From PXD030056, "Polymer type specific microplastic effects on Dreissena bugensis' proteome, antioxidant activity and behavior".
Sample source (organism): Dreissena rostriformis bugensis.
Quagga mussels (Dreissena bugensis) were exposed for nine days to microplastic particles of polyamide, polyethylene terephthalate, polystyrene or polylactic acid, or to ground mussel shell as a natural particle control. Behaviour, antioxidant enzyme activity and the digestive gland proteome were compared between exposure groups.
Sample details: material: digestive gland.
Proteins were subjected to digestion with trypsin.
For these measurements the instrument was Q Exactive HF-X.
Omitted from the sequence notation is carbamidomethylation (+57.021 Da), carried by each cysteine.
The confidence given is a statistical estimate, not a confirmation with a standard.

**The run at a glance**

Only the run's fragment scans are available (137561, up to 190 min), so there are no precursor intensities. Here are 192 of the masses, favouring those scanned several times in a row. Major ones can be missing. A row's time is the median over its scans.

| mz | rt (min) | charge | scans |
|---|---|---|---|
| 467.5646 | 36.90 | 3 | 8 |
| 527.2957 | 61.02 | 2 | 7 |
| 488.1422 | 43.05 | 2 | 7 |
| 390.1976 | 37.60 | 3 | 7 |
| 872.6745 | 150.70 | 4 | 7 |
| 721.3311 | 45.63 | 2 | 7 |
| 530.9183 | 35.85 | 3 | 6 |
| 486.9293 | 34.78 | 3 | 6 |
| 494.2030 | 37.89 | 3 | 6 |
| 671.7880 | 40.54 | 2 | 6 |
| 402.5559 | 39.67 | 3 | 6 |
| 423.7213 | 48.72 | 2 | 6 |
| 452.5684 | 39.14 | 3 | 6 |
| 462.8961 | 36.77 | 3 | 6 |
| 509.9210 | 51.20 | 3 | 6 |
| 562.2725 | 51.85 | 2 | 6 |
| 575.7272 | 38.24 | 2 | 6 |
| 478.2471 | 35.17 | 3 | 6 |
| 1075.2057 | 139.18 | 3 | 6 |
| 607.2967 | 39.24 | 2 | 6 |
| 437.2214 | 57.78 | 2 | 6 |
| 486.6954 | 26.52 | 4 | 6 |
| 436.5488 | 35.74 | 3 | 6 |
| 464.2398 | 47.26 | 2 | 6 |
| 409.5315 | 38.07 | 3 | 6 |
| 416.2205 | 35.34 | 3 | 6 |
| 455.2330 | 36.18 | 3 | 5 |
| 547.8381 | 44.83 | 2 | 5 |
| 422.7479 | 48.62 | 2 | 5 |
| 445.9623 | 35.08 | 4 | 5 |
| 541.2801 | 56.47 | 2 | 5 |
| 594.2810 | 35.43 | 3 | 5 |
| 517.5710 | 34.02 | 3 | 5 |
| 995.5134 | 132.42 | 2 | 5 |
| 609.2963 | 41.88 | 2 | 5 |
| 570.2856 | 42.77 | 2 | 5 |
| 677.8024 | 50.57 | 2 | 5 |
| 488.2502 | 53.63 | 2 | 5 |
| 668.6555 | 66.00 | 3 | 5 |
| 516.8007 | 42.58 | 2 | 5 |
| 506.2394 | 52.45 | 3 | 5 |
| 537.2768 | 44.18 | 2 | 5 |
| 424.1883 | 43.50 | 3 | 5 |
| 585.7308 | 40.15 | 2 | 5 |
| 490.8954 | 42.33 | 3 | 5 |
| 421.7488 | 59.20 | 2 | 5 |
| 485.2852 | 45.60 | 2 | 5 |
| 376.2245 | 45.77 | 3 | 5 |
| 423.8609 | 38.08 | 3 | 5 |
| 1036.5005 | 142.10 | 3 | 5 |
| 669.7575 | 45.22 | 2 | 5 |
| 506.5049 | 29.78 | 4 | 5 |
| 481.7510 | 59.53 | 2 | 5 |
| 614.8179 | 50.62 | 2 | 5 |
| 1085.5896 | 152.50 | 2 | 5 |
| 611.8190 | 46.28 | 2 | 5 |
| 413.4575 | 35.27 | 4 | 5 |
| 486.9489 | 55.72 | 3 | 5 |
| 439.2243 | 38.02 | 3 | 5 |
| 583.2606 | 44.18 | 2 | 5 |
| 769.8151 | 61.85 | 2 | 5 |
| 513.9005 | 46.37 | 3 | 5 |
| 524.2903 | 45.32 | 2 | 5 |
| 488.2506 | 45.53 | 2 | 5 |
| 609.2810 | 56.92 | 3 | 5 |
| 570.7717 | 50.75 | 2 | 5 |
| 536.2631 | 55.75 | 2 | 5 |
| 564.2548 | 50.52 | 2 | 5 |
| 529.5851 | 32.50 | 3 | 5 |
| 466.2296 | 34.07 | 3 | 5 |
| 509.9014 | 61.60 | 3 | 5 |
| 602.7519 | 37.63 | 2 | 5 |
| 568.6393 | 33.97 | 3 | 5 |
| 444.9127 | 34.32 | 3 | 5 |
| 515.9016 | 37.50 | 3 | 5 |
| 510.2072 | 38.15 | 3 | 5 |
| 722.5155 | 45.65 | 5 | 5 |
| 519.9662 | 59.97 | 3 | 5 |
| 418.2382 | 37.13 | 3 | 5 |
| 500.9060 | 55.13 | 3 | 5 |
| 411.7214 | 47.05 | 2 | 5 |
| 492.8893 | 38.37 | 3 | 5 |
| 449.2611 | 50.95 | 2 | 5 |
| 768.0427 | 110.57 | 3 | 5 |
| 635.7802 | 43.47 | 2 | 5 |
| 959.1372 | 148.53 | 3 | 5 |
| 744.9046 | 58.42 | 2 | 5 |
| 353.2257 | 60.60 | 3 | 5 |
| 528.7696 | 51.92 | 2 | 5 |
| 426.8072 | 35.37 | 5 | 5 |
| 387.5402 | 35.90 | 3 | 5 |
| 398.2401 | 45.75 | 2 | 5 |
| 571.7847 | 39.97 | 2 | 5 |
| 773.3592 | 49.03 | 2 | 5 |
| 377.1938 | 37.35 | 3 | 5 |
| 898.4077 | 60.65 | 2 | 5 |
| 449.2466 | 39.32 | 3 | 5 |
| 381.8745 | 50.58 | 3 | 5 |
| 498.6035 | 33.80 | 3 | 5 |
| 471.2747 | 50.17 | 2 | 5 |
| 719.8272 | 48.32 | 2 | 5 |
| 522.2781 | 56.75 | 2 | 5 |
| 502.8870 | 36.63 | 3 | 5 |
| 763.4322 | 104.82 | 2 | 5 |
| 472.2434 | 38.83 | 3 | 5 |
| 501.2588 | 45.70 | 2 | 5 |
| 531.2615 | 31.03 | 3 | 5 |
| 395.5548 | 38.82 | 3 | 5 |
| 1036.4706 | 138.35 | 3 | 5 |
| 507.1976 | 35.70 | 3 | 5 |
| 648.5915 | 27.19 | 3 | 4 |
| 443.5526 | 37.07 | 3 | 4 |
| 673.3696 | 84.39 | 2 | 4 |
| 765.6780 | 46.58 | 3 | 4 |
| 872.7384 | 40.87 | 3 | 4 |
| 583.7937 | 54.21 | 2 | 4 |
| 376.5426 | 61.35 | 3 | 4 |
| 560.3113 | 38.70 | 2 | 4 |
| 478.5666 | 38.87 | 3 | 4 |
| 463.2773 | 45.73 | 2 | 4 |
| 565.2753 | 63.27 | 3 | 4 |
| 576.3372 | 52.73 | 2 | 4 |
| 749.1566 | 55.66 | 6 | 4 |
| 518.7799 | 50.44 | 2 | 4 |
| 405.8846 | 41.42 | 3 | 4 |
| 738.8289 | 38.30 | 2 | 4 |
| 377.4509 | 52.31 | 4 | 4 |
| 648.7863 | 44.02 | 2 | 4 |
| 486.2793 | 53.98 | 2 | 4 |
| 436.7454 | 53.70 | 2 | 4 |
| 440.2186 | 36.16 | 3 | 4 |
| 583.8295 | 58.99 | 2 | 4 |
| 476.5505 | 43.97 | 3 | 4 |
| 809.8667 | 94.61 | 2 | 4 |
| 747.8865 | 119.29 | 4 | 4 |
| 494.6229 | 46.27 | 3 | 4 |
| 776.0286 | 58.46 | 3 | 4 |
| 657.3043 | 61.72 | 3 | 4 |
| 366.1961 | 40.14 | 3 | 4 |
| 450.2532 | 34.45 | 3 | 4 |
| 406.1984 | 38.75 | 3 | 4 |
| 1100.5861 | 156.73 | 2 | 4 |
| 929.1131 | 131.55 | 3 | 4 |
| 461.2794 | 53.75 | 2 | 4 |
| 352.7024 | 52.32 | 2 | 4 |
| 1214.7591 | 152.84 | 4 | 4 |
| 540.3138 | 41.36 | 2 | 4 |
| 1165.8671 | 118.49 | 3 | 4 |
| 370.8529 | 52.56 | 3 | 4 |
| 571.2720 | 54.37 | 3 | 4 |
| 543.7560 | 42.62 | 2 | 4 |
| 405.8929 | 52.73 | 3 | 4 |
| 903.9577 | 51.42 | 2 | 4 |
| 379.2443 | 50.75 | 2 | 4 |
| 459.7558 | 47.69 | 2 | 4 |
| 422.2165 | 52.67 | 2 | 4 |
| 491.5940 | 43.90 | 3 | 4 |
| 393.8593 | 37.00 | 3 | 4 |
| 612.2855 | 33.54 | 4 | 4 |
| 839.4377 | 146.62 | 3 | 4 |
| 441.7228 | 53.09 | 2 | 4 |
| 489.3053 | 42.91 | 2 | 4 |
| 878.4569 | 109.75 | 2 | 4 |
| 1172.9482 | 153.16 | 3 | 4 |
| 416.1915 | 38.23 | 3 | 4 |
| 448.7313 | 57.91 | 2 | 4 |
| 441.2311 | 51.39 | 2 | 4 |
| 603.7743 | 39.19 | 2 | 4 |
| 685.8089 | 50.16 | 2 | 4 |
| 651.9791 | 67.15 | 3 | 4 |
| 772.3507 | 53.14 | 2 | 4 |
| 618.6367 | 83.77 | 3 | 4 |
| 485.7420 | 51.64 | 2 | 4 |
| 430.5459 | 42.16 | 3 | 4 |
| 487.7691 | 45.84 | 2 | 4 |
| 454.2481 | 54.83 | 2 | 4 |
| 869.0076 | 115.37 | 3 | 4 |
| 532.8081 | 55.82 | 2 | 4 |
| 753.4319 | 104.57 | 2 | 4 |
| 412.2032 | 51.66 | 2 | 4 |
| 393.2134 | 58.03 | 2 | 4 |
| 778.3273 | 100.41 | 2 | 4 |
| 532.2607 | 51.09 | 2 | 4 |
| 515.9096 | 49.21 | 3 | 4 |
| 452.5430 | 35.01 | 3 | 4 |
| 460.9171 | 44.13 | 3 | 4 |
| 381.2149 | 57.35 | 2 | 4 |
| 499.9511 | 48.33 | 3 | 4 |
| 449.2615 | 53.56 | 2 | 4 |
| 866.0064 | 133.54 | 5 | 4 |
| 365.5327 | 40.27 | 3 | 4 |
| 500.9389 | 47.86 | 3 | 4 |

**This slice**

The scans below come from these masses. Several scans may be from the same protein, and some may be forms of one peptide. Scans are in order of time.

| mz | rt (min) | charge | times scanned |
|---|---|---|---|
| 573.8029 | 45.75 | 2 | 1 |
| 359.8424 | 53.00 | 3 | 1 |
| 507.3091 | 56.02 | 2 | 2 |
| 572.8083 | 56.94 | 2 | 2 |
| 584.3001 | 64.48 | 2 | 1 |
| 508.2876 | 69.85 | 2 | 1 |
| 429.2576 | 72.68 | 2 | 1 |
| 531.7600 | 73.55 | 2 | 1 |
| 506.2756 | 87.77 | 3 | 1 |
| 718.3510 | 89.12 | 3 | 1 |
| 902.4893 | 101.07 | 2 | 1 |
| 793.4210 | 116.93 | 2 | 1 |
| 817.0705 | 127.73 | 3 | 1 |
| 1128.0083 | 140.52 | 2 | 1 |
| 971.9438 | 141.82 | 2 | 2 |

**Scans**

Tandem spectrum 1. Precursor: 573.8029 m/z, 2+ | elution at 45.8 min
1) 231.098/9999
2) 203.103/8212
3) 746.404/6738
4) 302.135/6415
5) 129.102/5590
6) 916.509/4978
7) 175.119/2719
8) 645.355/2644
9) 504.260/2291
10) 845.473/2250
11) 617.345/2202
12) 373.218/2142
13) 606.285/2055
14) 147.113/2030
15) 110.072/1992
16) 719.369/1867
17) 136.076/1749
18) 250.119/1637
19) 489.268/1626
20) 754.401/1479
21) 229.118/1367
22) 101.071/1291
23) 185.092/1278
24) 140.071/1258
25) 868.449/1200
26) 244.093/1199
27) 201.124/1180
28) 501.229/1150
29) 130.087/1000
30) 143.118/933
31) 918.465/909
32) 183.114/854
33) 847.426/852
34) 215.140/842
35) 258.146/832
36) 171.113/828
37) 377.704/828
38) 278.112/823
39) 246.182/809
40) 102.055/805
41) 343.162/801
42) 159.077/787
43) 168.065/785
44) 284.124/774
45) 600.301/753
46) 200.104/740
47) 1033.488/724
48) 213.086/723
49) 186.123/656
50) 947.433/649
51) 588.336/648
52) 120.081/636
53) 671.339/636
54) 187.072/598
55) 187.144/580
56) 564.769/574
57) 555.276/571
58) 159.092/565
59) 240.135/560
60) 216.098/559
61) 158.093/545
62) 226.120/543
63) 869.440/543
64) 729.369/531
Fragment assignments: 147.113 is y_1 | 246.182 is y_2 | 489.268 is y_4 | 588.336 is y_5 | 645.355 is y_6 | 746.404 is y_7 | 845.473 is y_8 | 916.509 is y_9 | 231.098 is b_2 | 302.135 is b_3 | 129.102 is y_1-H2O | 130.087 is y_1-NH3 | 213.086 is b_2-H2O | 284.124 is b_3-H2O | 203.103 is a_2 | 143.118 is internal AV-CO | 159.077 is internal TG | 171.113 is internal AV | 183.114 is internal VT-H2O | 201.124 is internal VT | 216.098 is internal NE-CO | 229.118 is internal EV | 240.135 is internal VTG-H2O | 244.093 is internal NE | 258.146 is internal VTG | 343.162 is internal VNE | 102.055 is imm E
Peptide: TEAVTGVNEVK, probability 0.99

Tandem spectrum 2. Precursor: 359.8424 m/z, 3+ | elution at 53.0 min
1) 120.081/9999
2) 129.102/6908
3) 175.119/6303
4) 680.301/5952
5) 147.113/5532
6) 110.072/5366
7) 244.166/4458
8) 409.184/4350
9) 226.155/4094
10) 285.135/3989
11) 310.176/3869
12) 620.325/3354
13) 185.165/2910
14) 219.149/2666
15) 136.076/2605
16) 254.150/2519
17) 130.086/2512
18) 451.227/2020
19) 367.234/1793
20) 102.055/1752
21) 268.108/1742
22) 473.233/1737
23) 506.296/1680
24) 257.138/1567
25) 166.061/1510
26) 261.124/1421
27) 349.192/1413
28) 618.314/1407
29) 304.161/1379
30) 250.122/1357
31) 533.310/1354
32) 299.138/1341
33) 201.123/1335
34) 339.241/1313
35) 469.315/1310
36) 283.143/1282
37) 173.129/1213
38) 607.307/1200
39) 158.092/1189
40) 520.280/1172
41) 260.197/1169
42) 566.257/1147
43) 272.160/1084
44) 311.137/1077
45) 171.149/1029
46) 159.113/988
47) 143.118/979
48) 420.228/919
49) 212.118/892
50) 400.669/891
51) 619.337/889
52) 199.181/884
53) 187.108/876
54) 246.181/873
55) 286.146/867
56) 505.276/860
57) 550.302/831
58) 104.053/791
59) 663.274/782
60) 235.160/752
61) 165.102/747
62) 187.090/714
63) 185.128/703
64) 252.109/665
Fragment assignments: 175.119 is y_1 | 304.161 is y_2 | 451.227 is y_3 | 566.257 is y_4 | 680.301 is y_5 | 409.184 is y_6++ | 158.092 is y_1-NH3 | 663.274 is y_5-NH3 | 400.669 is y_6-NH3++ | 102.055 is imm E | 110.072 is imm H | 120.081 is imm F
Peptide: LFHNDFER, probability 0.99

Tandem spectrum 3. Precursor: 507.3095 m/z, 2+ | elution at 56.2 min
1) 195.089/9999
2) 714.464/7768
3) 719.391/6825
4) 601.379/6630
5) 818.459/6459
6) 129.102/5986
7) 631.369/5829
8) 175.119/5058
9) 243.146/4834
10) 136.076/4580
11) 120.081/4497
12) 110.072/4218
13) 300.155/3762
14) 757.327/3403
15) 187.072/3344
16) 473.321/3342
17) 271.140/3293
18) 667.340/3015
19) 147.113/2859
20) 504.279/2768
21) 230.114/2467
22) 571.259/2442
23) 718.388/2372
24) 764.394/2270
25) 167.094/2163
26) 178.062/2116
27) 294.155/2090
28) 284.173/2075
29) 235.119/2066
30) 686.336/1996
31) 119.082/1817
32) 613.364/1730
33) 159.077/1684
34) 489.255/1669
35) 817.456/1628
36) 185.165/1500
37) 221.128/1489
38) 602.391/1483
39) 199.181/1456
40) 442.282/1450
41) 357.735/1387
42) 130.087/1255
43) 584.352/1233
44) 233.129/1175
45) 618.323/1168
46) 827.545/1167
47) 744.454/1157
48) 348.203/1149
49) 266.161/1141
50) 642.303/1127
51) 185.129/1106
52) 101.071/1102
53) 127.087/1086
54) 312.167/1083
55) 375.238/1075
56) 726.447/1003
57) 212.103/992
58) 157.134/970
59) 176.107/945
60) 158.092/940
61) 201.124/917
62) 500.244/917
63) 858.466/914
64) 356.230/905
Fragment assignments: 175.119 is y_1 | 473.321 is y_4 | 601.379 is y_5 | 714.464 is y_6 | 357.735 is y_6++ | 827.545 is y_7 | 187.072 is b_2 | 300.155 is b_3 | 158.092 is y_1-NH3 | 584.352 is y_5-NH3 | 159.077 is a_2 | 101.071 is imm Q
Peptide: DAIIQGLKR, probability 0.90

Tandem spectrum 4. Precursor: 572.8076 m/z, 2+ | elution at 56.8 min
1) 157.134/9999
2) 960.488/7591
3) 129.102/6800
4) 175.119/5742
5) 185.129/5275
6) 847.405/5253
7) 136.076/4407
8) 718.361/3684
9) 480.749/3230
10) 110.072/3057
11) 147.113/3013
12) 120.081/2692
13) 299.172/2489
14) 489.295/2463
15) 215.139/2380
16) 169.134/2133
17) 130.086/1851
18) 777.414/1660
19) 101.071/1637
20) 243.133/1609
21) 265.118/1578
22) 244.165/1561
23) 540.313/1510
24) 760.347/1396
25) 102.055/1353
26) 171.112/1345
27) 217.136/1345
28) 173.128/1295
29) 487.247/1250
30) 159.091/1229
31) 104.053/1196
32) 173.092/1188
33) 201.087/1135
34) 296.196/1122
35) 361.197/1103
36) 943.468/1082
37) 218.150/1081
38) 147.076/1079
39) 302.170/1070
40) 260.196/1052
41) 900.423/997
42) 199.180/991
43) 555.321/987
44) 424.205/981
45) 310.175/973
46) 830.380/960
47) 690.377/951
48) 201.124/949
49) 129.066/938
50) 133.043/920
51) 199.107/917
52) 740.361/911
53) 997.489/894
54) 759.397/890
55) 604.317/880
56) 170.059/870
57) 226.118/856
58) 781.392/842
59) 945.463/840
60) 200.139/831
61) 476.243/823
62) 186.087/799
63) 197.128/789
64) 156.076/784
Fragment assignments: 175.119 is y_1 | 361.197 is y_2 | 489.295 is y_3 | 604.317 is y_4 | 718.361 is y_5 | 847.405 is y_6 | 424.205 is y_6++ | 960.488 is y_7 | 480.749 is y_7++ | 185.129 is b_2 | 830.380 is y_6-NH3 | 943.468 is y_7-NH3 | 157.134 is a_2 | 215.139 is internal LE-CO | 243.133 is internal LE | 102.055 is imm E | 159.091 is imm W
Peptide: AILENDKWR, probability 0.99

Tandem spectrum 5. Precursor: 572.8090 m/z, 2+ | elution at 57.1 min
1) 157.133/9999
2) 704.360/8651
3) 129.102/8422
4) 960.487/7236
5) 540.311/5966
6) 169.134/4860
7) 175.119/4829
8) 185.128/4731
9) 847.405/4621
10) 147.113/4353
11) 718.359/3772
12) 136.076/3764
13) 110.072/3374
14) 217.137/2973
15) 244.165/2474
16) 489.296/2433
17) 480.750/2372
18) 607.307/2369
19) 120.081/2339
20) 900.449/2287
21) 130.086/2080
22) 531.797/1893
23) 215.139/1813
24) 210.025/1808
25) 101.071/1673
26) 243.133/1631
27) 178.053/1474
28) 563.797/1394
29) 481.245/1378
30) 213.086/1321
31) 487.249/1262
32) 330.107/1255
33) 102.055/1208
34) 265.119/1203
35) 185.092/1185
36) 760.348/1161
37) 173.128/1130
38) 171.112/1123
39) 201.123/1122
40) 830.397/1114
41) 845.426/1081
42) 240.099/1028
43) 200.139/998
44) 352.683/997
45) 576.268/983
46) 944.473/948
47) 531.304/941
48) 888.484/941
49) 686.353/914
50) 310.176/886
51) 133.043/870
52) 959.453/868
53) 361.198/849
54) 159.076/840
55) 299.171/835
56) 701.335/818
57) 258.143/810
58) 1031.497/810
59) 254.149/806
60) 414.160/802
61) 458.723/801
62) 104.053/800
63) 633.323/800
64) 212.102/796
Same precursor as scan 4 and at about the same time. Recurring here: that scan's b_2, y_1, y_2, y_3, y_5, y_6, y_7 and y_7++.
Fragment assignments: 175.119 is y_1 | 361.198 is y_2 | 489.296 is y_3 | 718.359 is y_5 | 847.405 is y_6 | 960.487 is y_7 | 480.750 is y_7++ | 185.128 is b_2 | 701.335 is y_5-NH3 | 157.133 is a_2 | 563.797 is parent-H2O++ | 102.055 is imm E
Peptide: AILENDKWR, probability 0.99

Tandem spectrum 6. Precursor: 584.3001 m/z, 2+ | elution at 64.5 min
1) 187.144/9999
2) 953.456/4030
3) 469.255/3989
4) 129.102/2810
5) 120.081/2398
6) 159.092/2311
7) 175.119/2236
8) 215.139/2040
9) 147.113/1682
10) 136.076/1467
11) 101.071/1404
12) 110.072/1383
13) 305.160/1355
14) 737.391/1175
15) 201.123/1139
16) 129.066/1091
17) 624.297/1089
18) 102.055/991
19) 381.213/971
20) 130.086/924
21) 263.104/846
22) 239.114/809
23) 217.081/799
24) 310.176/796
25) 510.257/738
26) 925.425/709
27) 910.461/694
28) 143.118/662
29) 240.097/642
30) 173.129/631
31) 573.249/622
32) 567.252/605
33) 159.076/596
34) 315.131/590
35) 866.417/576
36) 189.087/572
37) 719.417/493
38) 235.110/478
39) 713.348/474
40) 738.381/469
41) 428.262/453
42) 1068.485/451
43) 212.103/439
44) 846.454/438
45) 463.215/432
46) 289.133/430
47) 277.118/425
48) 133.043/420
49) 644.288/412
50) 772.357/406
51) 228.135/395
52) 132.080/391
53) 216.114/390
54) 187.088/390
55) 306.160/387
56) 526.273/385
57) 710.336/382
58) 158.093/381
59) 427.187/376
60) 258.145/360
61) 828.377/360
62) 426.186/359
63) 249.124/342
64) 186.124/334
Fragment assignments: 147.113 is y_1 | 310.176 is y_2 | 381.213 is y_3 | 510.257 is y_4 | 624.297 is y_5 | 866.417 is y_7 | 953.456 is y_8 | 215.139 is b_2 | 129.102 is y_1-H2O | 130.086 is y_1-NH3 | 187.144 is a_2 | 315.131 is internal NEA | 102.055 is imm E | 136.076 is imm Y
Peptide: TLSELNEAYK, probability 0.99

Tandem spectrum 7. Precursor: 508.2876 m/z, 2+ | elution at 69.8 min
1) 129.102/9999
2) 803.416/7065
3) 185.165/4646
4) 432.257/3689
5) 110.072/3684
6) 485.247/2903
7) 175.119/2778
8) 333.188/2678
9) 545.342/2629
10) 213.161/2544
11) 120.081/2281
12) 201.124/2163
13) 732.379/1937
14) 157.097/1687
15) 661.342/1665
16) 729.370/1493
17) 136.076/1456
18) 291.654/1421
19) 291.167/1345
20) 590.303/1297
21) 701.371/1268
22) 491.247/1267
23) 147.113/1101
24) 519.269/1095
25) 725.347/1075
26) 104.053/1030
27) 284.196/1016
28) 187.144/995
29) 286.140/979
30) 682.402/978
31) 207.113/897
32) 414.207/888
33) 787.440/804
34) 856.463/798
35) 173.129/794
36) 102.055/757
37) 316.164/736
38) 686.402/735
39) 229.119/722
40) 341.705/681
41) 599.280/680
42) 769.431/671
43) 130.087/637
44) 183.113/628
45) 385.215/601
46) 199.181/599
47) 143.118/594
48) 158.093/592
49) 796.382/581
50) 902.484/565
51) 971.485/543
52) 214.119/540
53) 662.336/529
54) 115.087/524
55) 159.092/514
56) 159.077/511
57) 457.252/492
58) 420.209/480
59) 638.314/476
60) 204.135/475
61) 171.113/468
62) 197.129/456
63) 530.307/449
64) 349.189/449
Fragment assignments: 175.119 is y_1 | 333.188 is y_3 | 519.269 is y_4 | 590.303 is y_5 | 661.342 is y_6 | 732.379 is y_7 | 803.416 is y_8 | 902.484 is y_9 | 213.161 is b_2 | 284.196 is b_3 | 158.093 is y_1-NH3 | 316.164 is y_3-NH3 | 185.165 is a_2 | 214.119 is internal AAA | 159.092 is imm W
Peptide: LVAAAAWSAR, probability 0.99

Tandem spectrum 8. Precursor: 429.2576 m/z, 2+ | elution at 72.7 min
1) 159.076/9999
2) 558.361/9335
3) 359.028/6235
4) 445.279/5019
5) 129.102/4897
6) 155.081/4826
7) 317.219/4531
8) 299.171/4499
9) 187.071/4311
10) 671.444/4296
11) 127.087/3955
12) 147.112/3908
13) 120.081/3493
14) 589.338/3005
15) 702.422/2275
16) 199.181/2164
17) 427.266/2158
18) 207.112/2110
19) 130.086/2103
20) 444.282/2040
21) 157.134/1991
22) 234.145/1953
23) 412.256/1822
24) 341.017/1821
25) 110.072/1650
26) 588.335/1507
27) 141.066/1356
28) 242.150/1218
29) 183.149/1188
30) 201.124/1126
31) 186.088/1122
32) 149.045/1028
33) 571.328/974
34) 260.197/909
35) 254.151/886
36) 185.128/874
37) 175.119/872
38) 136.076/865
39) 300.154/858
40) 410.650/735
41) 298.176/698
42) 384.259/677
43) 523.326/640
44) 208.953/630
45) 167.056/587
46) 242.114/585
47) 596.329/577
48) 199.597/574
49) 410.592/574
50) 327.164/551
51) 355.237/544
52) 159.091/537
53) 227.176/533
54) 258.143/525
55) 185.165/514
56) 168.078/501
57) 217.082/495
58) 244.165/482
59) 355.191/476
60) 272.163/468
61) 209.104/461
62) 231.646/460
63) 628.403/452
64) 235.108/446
Against scan 3, this peptide measures about 156.10 Da lighter. The peaks in common include that scan's b_2 and b_3. Moved by the same mass: that scan's y_4 to 317.219 (y_3 here), y_5 to 445.279 (y_4 here), y_6 to 558.361 (y_5 here), y_7 to 671.444 (y_6 here).
Fragment assignments: 147.112 is y_1 | 260.197 is y_2 | 317.219 is y_3 | 445.279 is y_4 | 558.361 is y_5 | 671.444 is y_6 | 187.071 is b_2 | 300.154 is b_3 | 129.102 is y_1-H2O | 130.086 is y_1-NH3 | 427.266 is y_4-H2O | 159.076 is a_2 | 272.163 is a_3 | 299.171 is internal IQG | 412.256 is internal IIQG
Peptide: DAIIQGLK, probability 0.95

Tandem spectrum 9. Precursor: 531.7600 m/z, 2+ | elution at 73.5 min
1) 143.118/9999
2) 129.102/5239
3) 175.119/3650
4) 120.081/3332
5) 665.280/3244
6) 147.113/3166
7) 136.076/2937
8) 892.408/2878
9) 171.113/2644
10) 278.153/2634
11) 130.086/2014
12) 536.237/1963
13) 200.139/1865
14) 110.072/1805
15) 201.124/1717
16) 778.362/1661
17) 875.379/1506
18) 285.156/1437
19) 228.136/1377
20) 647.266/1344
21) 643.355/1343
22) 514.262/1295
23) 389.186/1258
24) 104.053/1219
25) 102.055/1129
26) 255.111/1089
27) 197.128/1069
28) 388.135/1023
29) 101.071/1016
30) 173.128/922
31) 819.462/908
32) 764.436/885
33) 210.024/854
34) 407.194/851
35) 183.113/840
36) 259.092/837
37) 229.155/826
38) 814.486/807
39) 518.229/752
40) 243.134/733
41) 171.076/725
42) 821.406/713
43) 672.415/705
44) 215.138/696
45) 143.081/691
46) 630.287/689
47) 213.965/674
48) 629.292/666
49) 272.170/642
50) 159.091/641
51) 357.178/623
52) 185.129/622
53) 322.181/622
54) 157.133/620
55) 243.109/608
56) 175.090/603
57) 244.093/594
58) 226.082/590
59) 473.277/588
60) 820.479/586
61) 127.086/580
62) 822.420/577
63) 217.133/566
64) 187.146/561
Fragment assignments: 147.113 is y_1 | 278.153 is y_2 | 407.194 is y_3 | 536.237 is y_4 | 665.280 is y_5 | 778.362 is y_6 | 892.408 is y_7 | 171.113 is b_2 | 285.156 is b_3 | 129.102 is y_1-H2O | 130.086 is y_1-NH3 | 389.186 is y_3-H2O | 518.229 is y_4-H2O | 647.266 is y_5-H2O | 875.379 is y_7-NH3 | 143.118 is a_2 | 200.139 is internal LN-CO | 215.138 is internal LE-CO | 228.136 is internal LN | 243.134 is internal LE | 259.092 is internal EE | 357.178 is internal NLE | 388.135 is internal EEE | 102.055 is imm E | 104.053 is imm M
Peptide: GLNLEEEMK, probability 0.99

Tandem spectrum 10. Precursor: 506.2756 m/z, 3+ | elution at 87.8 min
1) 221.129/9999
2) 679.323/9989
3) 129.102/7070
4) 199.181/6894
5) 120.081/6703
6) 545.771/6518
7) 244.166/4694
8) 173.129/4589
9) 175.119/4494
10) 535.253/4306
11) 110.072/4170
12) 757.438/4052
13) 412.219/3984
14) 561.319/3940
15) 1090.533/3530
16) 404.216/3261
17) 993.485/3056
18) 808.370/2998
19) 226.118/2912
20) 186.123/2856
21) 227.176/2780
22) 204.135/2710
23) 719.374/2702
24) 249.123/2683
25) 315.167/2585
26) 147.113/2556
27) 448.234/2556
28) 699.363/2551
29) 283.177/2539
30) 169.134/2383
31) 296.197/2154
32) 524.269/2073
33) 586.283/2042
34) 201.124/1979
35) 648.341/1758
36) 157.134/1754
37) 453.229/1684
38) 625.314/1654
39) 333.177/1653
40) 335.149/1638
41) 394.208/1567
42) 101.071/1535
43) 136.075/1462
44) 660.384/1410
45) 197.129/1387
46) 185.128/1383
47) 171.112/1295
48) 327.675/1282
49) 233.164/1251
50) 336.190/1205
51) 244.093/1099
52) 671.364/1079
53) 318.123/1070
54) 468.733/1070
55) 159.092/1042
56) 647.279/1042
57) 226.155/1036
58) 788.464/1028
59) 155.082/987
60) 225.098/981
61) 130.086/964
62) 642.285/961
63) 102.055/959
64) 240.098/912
Fragment assignments: none
Peptide: not identified

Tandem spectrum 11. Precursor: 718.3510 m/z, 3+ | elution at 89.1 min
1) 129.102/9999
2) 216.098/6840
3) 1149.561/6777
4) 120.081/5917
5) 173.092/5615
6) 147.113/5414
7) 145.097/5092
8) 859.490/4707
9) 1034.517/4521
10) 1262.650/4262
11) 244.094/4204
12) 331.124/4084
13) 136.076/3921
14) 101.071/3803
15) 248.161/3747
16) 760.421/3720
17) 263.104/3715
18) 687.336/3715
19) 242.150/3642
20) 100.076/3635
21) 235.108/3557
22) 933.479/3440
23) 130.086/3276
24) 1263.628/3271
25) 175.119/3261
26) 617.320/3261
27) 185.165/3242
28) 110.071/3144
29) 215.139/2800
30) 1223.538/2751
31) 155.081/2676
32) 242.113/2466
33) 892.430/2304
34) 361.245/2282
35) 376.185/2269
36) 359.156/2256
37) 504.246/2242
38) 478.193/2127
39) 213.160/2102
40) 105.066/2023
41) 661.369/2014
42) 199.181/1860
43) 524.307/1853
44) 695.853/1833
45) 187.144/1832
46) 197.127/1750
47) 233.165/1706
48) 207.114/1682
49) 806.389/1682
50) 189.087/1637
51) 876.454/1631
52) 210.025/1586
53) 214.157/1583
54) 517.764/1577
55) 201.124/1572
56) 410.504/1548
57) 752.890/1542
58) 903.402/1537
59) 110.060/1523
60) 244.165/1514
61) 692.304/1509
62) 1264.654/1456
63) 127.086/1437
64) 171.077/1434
Fragment assignments: 147.113 is y_1 | 248.161 is y_2 | 361.245 is y_3 | 524.307 is y_4 | 661.369 is y_5 | 876.454 is y_7 | 933.479 is y_8 | 1034.517 is y_9 | 517.764 is y_9++ | 1149.561 is y_10 | 1262.650 is y_11 | 695.853 is y_12++ | 173.092 is b_2 | 129.102 is y_1-H2O | 130.086 is y_1-NH3 | 687.336 is y_12-NH3++ | 155.081 is b_2-H2O | 242.113 is b_3-H2O | 145.097 is a_2 | 171.077 is internal TS-H2O | 187.144 is internal IT-CO | 189.087 is internal TS | 197.127 is internal IT-H2O | 214.157 is internal LQ-CO | 215.139 is internal IT | 216.098 is internal SQ | 235.108 is internal DF-CO | 242.150 is internal LQ | 244.094 is internal QD | 263.104 is internal DF | 331.124 is internal SQD | 376.185 is internal DFL | 478.193 is internal SQDF | 504.246 is internal QDFL | 101.071 is imm Q | 110.071 is imm H | 120.081 is imm F | 136.076 is imm Y
Peptide: ATSQDFLQIDTGSQHYITK, probability 0.99

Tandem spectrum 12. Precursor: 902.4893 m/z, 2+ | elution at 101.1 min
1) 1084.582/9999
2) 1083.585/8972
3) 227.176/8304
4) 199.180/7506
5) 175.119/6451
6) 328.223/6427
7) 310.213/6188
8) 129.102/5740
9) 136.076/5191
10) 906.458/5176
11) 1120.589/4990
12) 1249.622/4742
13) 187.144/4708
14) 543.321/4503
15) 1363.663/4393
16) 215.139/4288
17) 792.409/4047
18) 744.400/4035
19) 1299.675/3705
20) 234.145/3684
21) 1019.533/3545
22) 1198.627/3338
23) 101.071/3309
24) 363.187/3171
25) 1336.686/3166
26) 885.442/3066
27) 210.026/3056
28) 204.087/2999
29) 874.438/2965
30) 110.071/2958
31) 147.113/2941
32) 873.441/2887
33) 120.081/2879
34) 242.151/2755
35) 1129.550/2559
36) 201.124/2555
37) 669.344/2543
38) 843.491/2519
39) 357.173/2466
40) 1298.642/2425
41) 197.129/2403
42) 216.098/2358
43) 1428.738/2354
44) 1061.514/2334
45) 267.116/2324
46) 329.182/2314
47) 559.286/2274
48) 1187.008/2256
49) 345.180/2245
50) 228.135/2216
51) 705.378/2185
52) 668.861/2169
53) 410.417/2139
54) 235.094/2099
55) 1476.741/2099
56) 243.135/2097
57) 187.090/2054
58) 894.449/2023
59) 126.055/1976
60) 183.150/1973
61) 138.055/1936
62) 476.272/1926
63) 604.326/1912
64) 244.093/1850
Fragment assignments: 147.113 is y_1 | 234.145 is y_2 | 363.187 is y_3 | 476.272 is y_4 | 604.326 is y_5 | 705.378 is y_6 | 792.409 is y_7 | 906.458 is y_8 | 1019.533 is y_9 | 1120.589 is y_10 | 1249.622 is y_11 | 1363.663 is y_12 | 1476.741 is y_13 | 227.176 is b_2 | 328.223 is b_3 | 129.102 is y_1-H2O | 345.180 is y_3-H2O | 310.213 is b_3-H2O | 199.180 is a_2 | 329.182 is internal TLN | 101.071 is imm Q
Peptide: ILTLNETLNSTQLESK, probability 0.99

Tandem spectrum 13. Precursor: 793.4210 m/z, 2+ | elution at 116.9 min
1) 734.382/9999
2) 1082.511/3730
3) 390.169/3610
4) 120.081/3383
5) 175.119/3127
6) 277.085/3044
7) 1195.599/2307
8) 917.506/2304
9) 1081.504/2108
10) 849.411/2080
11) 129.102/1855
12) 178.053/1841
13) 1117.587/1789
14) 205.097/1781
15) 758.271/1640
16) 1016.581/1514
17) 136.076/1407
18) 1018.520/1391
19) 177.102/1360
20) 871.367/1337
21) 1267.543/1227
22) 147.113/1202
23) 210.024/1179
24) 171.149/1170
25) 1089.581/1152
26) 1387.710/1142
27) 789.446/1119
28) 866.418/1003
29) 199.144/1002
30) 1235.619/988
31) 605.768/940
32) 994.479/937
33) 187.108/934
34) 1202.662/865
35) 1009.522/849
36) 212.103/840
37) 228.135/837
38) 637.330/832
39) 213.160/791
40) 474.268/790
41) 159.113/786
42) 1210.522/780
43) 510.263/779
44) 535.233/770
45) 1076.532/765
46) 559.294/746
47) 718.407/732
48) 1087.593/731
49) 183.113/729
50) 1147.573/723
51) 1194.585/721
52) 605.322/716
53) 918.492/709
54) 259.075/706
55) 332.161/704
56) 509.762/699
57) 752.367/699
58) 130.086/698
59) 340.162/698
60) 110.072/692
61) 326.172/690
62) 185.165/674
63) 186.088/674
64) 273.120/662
Fragment assignments: 175.119 is y_1 | 605.322 is y_5 | 718.407 is y_6 | 789.446 is y_7 | 917.506 is y_8 | 1016.581 is y_9 | 1087.593 is y_10 | 1387.710 is y_13 | 199.144 is b_2 | 171.149 is a_2
Peptide: VVADNAVQALTSELR, probability 0.90

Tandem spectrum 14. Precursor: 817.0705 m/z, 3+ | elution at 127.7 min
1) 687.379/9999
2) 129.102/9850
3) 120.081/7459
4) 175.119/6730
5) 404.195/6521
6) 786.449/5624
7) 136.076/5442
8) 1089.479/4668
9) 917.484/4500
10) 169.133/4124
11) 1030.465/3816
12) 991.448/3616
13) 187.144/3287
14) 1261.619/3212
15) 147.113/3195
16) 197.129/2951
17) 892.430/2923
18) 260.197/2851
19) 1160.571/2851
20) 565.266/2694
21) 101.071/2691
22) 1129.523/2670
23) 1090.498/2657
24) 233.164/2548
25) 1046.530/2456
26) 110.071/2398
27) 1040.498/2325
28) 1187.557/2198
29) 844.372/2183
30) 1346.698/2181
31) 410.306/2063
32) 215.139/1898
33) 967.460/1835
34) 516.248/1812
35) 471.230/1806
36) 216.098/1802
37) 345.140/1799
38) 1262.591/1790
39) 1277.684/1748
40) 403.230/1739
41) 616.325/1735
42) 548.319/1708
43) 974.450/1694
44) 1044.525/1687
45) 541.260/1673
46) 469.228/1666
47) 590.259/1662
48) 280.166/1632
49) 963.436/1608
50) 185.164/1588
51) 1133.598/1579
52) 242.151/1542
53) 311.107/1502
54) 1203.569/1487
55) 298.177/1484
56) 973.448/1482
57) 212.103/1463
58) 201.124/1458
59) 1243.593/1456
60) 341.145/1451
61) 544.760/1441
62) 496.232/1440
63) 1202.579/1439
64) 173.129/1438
Fragment assignments: 175.119 is y_1 | 403.230 is y_3 | 687.379 is y_6 | 786.449 is y_7 | 917.484 is y_8 | 1046.530 is y_9 | 1160.571 is y_10 | 1261.619 is y_11 | 991.448 is b_8 | 496.232 is b_8++ | 544.760 is b_9++ | 1243.593 is y_11-H2O | 973.448 is b_8-H2O | 280.166 is internal PVT-H2O | 298.177 is internal PVT | 345.140 is internal TNE | 469.228 is internal PLEE | 541.260 is internal PVTNE | 120.081 is imm F | 974.450 is b_8-H2O 13C
Peptide: CSKPLEEFPVTNEMVGNLLDR at M+1, probability 0.99

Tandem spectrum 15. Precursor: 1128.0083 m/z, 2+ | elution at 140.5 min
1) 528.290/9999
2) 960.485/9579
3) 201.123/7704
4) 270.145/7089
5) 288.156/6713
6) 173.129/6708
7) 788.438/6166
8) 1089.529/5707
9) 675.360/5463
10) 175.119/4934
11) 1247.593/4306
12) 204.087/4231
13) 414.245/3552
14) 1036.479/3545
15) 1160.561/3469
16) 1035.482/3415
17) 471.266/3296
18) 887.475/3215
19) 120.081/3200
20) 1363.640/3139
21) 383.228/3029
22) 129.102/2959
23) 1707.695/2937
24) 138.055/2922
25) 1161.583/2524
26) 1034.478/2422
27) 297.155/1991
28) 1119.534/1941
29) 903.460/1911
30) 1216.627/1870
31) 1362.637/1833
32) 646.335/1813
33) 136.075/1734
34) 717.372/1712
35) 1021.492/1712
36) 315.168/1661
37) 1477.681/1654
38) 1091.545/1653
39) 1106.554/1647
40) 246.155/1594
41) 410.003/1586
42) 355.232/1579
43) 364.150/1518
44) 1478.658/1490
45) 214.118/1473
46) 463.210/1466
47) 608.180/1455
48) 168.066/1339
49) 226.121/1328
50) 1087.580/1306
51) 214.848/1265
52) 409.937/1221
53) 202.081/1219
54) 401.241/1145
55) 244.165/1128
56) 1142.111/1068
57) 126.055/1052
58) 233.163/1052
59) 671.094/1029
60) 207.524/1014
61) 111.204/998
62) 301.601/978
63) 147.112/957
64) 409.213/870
Fragment assignments: none
Peptide: not identified

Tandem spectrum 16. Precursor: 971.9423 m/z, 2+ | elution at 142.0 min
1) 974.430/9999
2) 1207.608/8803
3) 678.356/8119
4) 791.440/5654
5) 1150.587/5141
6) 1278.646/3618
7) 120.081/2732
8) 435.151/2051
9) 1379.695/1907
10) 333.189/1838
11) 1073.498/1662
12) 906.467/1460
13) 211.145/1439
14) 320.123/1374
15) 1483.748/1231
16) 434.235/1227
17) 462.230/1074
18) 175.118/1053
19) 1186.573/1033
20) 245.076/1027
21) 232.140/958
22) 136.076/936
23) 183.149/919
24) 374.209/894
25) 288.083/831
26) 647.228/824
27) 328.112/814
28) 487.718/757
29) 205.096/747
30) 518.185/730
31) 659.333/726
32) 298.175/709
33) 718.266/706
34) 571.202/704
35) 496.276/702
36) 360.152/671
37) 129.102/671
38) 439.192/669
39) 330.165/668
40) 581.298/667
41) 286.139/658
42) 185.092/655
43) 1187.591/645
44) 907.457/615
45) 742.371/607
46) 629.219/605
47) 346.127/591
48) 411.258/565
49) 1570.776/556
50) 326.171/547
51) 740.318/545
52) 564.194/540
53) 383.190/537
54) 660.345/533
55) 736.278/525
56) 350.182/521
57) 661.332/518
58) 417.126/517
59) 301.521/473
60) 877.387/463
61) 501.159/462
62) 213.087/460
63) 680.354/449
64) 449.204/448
Fragment assignments: 175.118 is y_1 | 232.140 is y_2 | 333.189 is y_3 | 434.235 is y_4 | 581.298 is y_5 | 678.356 is y_6 | 791.440 is y_7 | 906.467 is y_8 | 1150.587 is y_10 | 1207.608 is y_11 | 1278.646 is y_12 | 1379.695 is y_13 | 205.096 is b_2 | 320.123 is b_3 | 435.151 is b_4 | 564.194 is b_5 | 736.278 is b_7 | 660.345 is y_6-H2O | 661.332 is y_6-NH3 | 647.228 is b_6-H2O | 718.266 is b_7-H2O | 183.149 is internal LP-CO | 211.145 is internal LP | 245.076 is internal DE | 288.083 is internal GDD | 326.171 is internal DLP | 328.112 is internal DET-H2O | 346.127 is internal DET | 360.152 is internal PFD | 417.126 is internal GDDE | 120.081 is imm F
Peptide: FGDDETAGPFDLPFTTGR, probability 0.99

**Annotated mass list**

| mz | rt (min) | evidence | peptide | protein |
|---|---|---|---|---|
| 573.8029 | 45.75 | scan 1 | TEAVTGVNEVK | 2-oxo-4-hydroxy-4-carboxy-5-ureidoimidazoline decarboxylase (A0A9D4JR63) |
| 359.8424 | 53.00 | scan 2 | LFHNDFER | Uncharacterized protein (A0A9D4QLQ9) |
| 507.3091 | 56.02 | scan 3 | DAIIQGLKR | 2-oxo-4-hydroxy-4-carboxy-5-ureidoimidazoline decarboxylase (A0A9D4JR63) |
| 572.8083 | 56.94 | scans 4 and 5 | AILENDKWR | Uncharacterized protein (A0A9D4QLQ9) |
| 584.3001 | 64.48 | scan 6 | TLSELNEAYK | 2-oxo-4-hydroxy-4-carboxy-5-ureidoimidazoline decarboxylase (A0A9D4JR63) |
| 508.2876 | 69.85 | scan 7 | LVAAAAWSAR | 2-oxo-4-hydroxy-4-carboxy-5-ureidoimidazoline decarboxylase (A0A9D4JR63) |
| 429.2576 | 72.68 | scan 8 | DAIIQGLK | 2-oxo-4-hydroxy-4-carboxy-5-ureidoimidazoline decarboxylase (A0A9D4JR63) |
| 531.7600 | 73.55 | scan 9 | GLNLEEEMK | Uncharacterized protein (A0A9D4QLQ9) |
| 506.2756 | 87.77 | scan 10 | unknown | - |
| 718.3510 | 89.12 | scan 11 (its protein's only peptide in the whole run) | ATSQDFLQIDTGSQHYITK | F5/8 type C domain-containing protein (A0A9D4CW99) (rests on one peptide) |
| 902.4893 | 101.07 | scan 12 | ILTLNETLNSTQLESK | Coiled-coil domain-containing protein 170 (A0A9D4L4J3) |
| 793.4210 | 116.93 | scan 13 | VVADNAVQALTSELR | Coiled-coil domain-containing protein 170 (A0A9D4L4J3) |
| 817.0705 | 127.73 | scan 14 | CSKPLEEFPVTNEMVGNLLDR at M+1 | Uncharacterized protein (A0A9D4QLQ9) |
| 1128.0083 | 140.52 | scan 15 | unknown | - |
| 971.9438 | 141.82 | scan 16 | FGDDETAGPFDLPFTTGR | Uncharacterized protein (A0A9D4QLQ9) |

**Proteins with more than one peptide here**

- Scans 1, 3, 6, 7 and 8: 5 peptides of 2-oxo-4-hydroxy-4-carboxy-5-ureidoimidazoline decarboxylase (DPMN_123079, A0A9D4JR63, Dreissena polymorpha). These scans cover residues 31-40, 107-116, 133-141 and 149-159 of its 177 residues.
- Scans 2, 4, 5, 9, 14 and 16: 5 peptides of Uncharacterized protein (DPMN_109177, A0A9D4QLQ9, Dreissena polymorpha). These scans cover residues 117-134, 397-404, 578-586 and 607-636 of its 1032 residues.
- Scans 12 and 13: 2 peptides of Coiled-coil domain-containing protein 170 (DPMN_093800, A0A9D4L4J3, Dreissena polymorpha). These scans cover residues 304-319 and 710-724 of its 786 residues.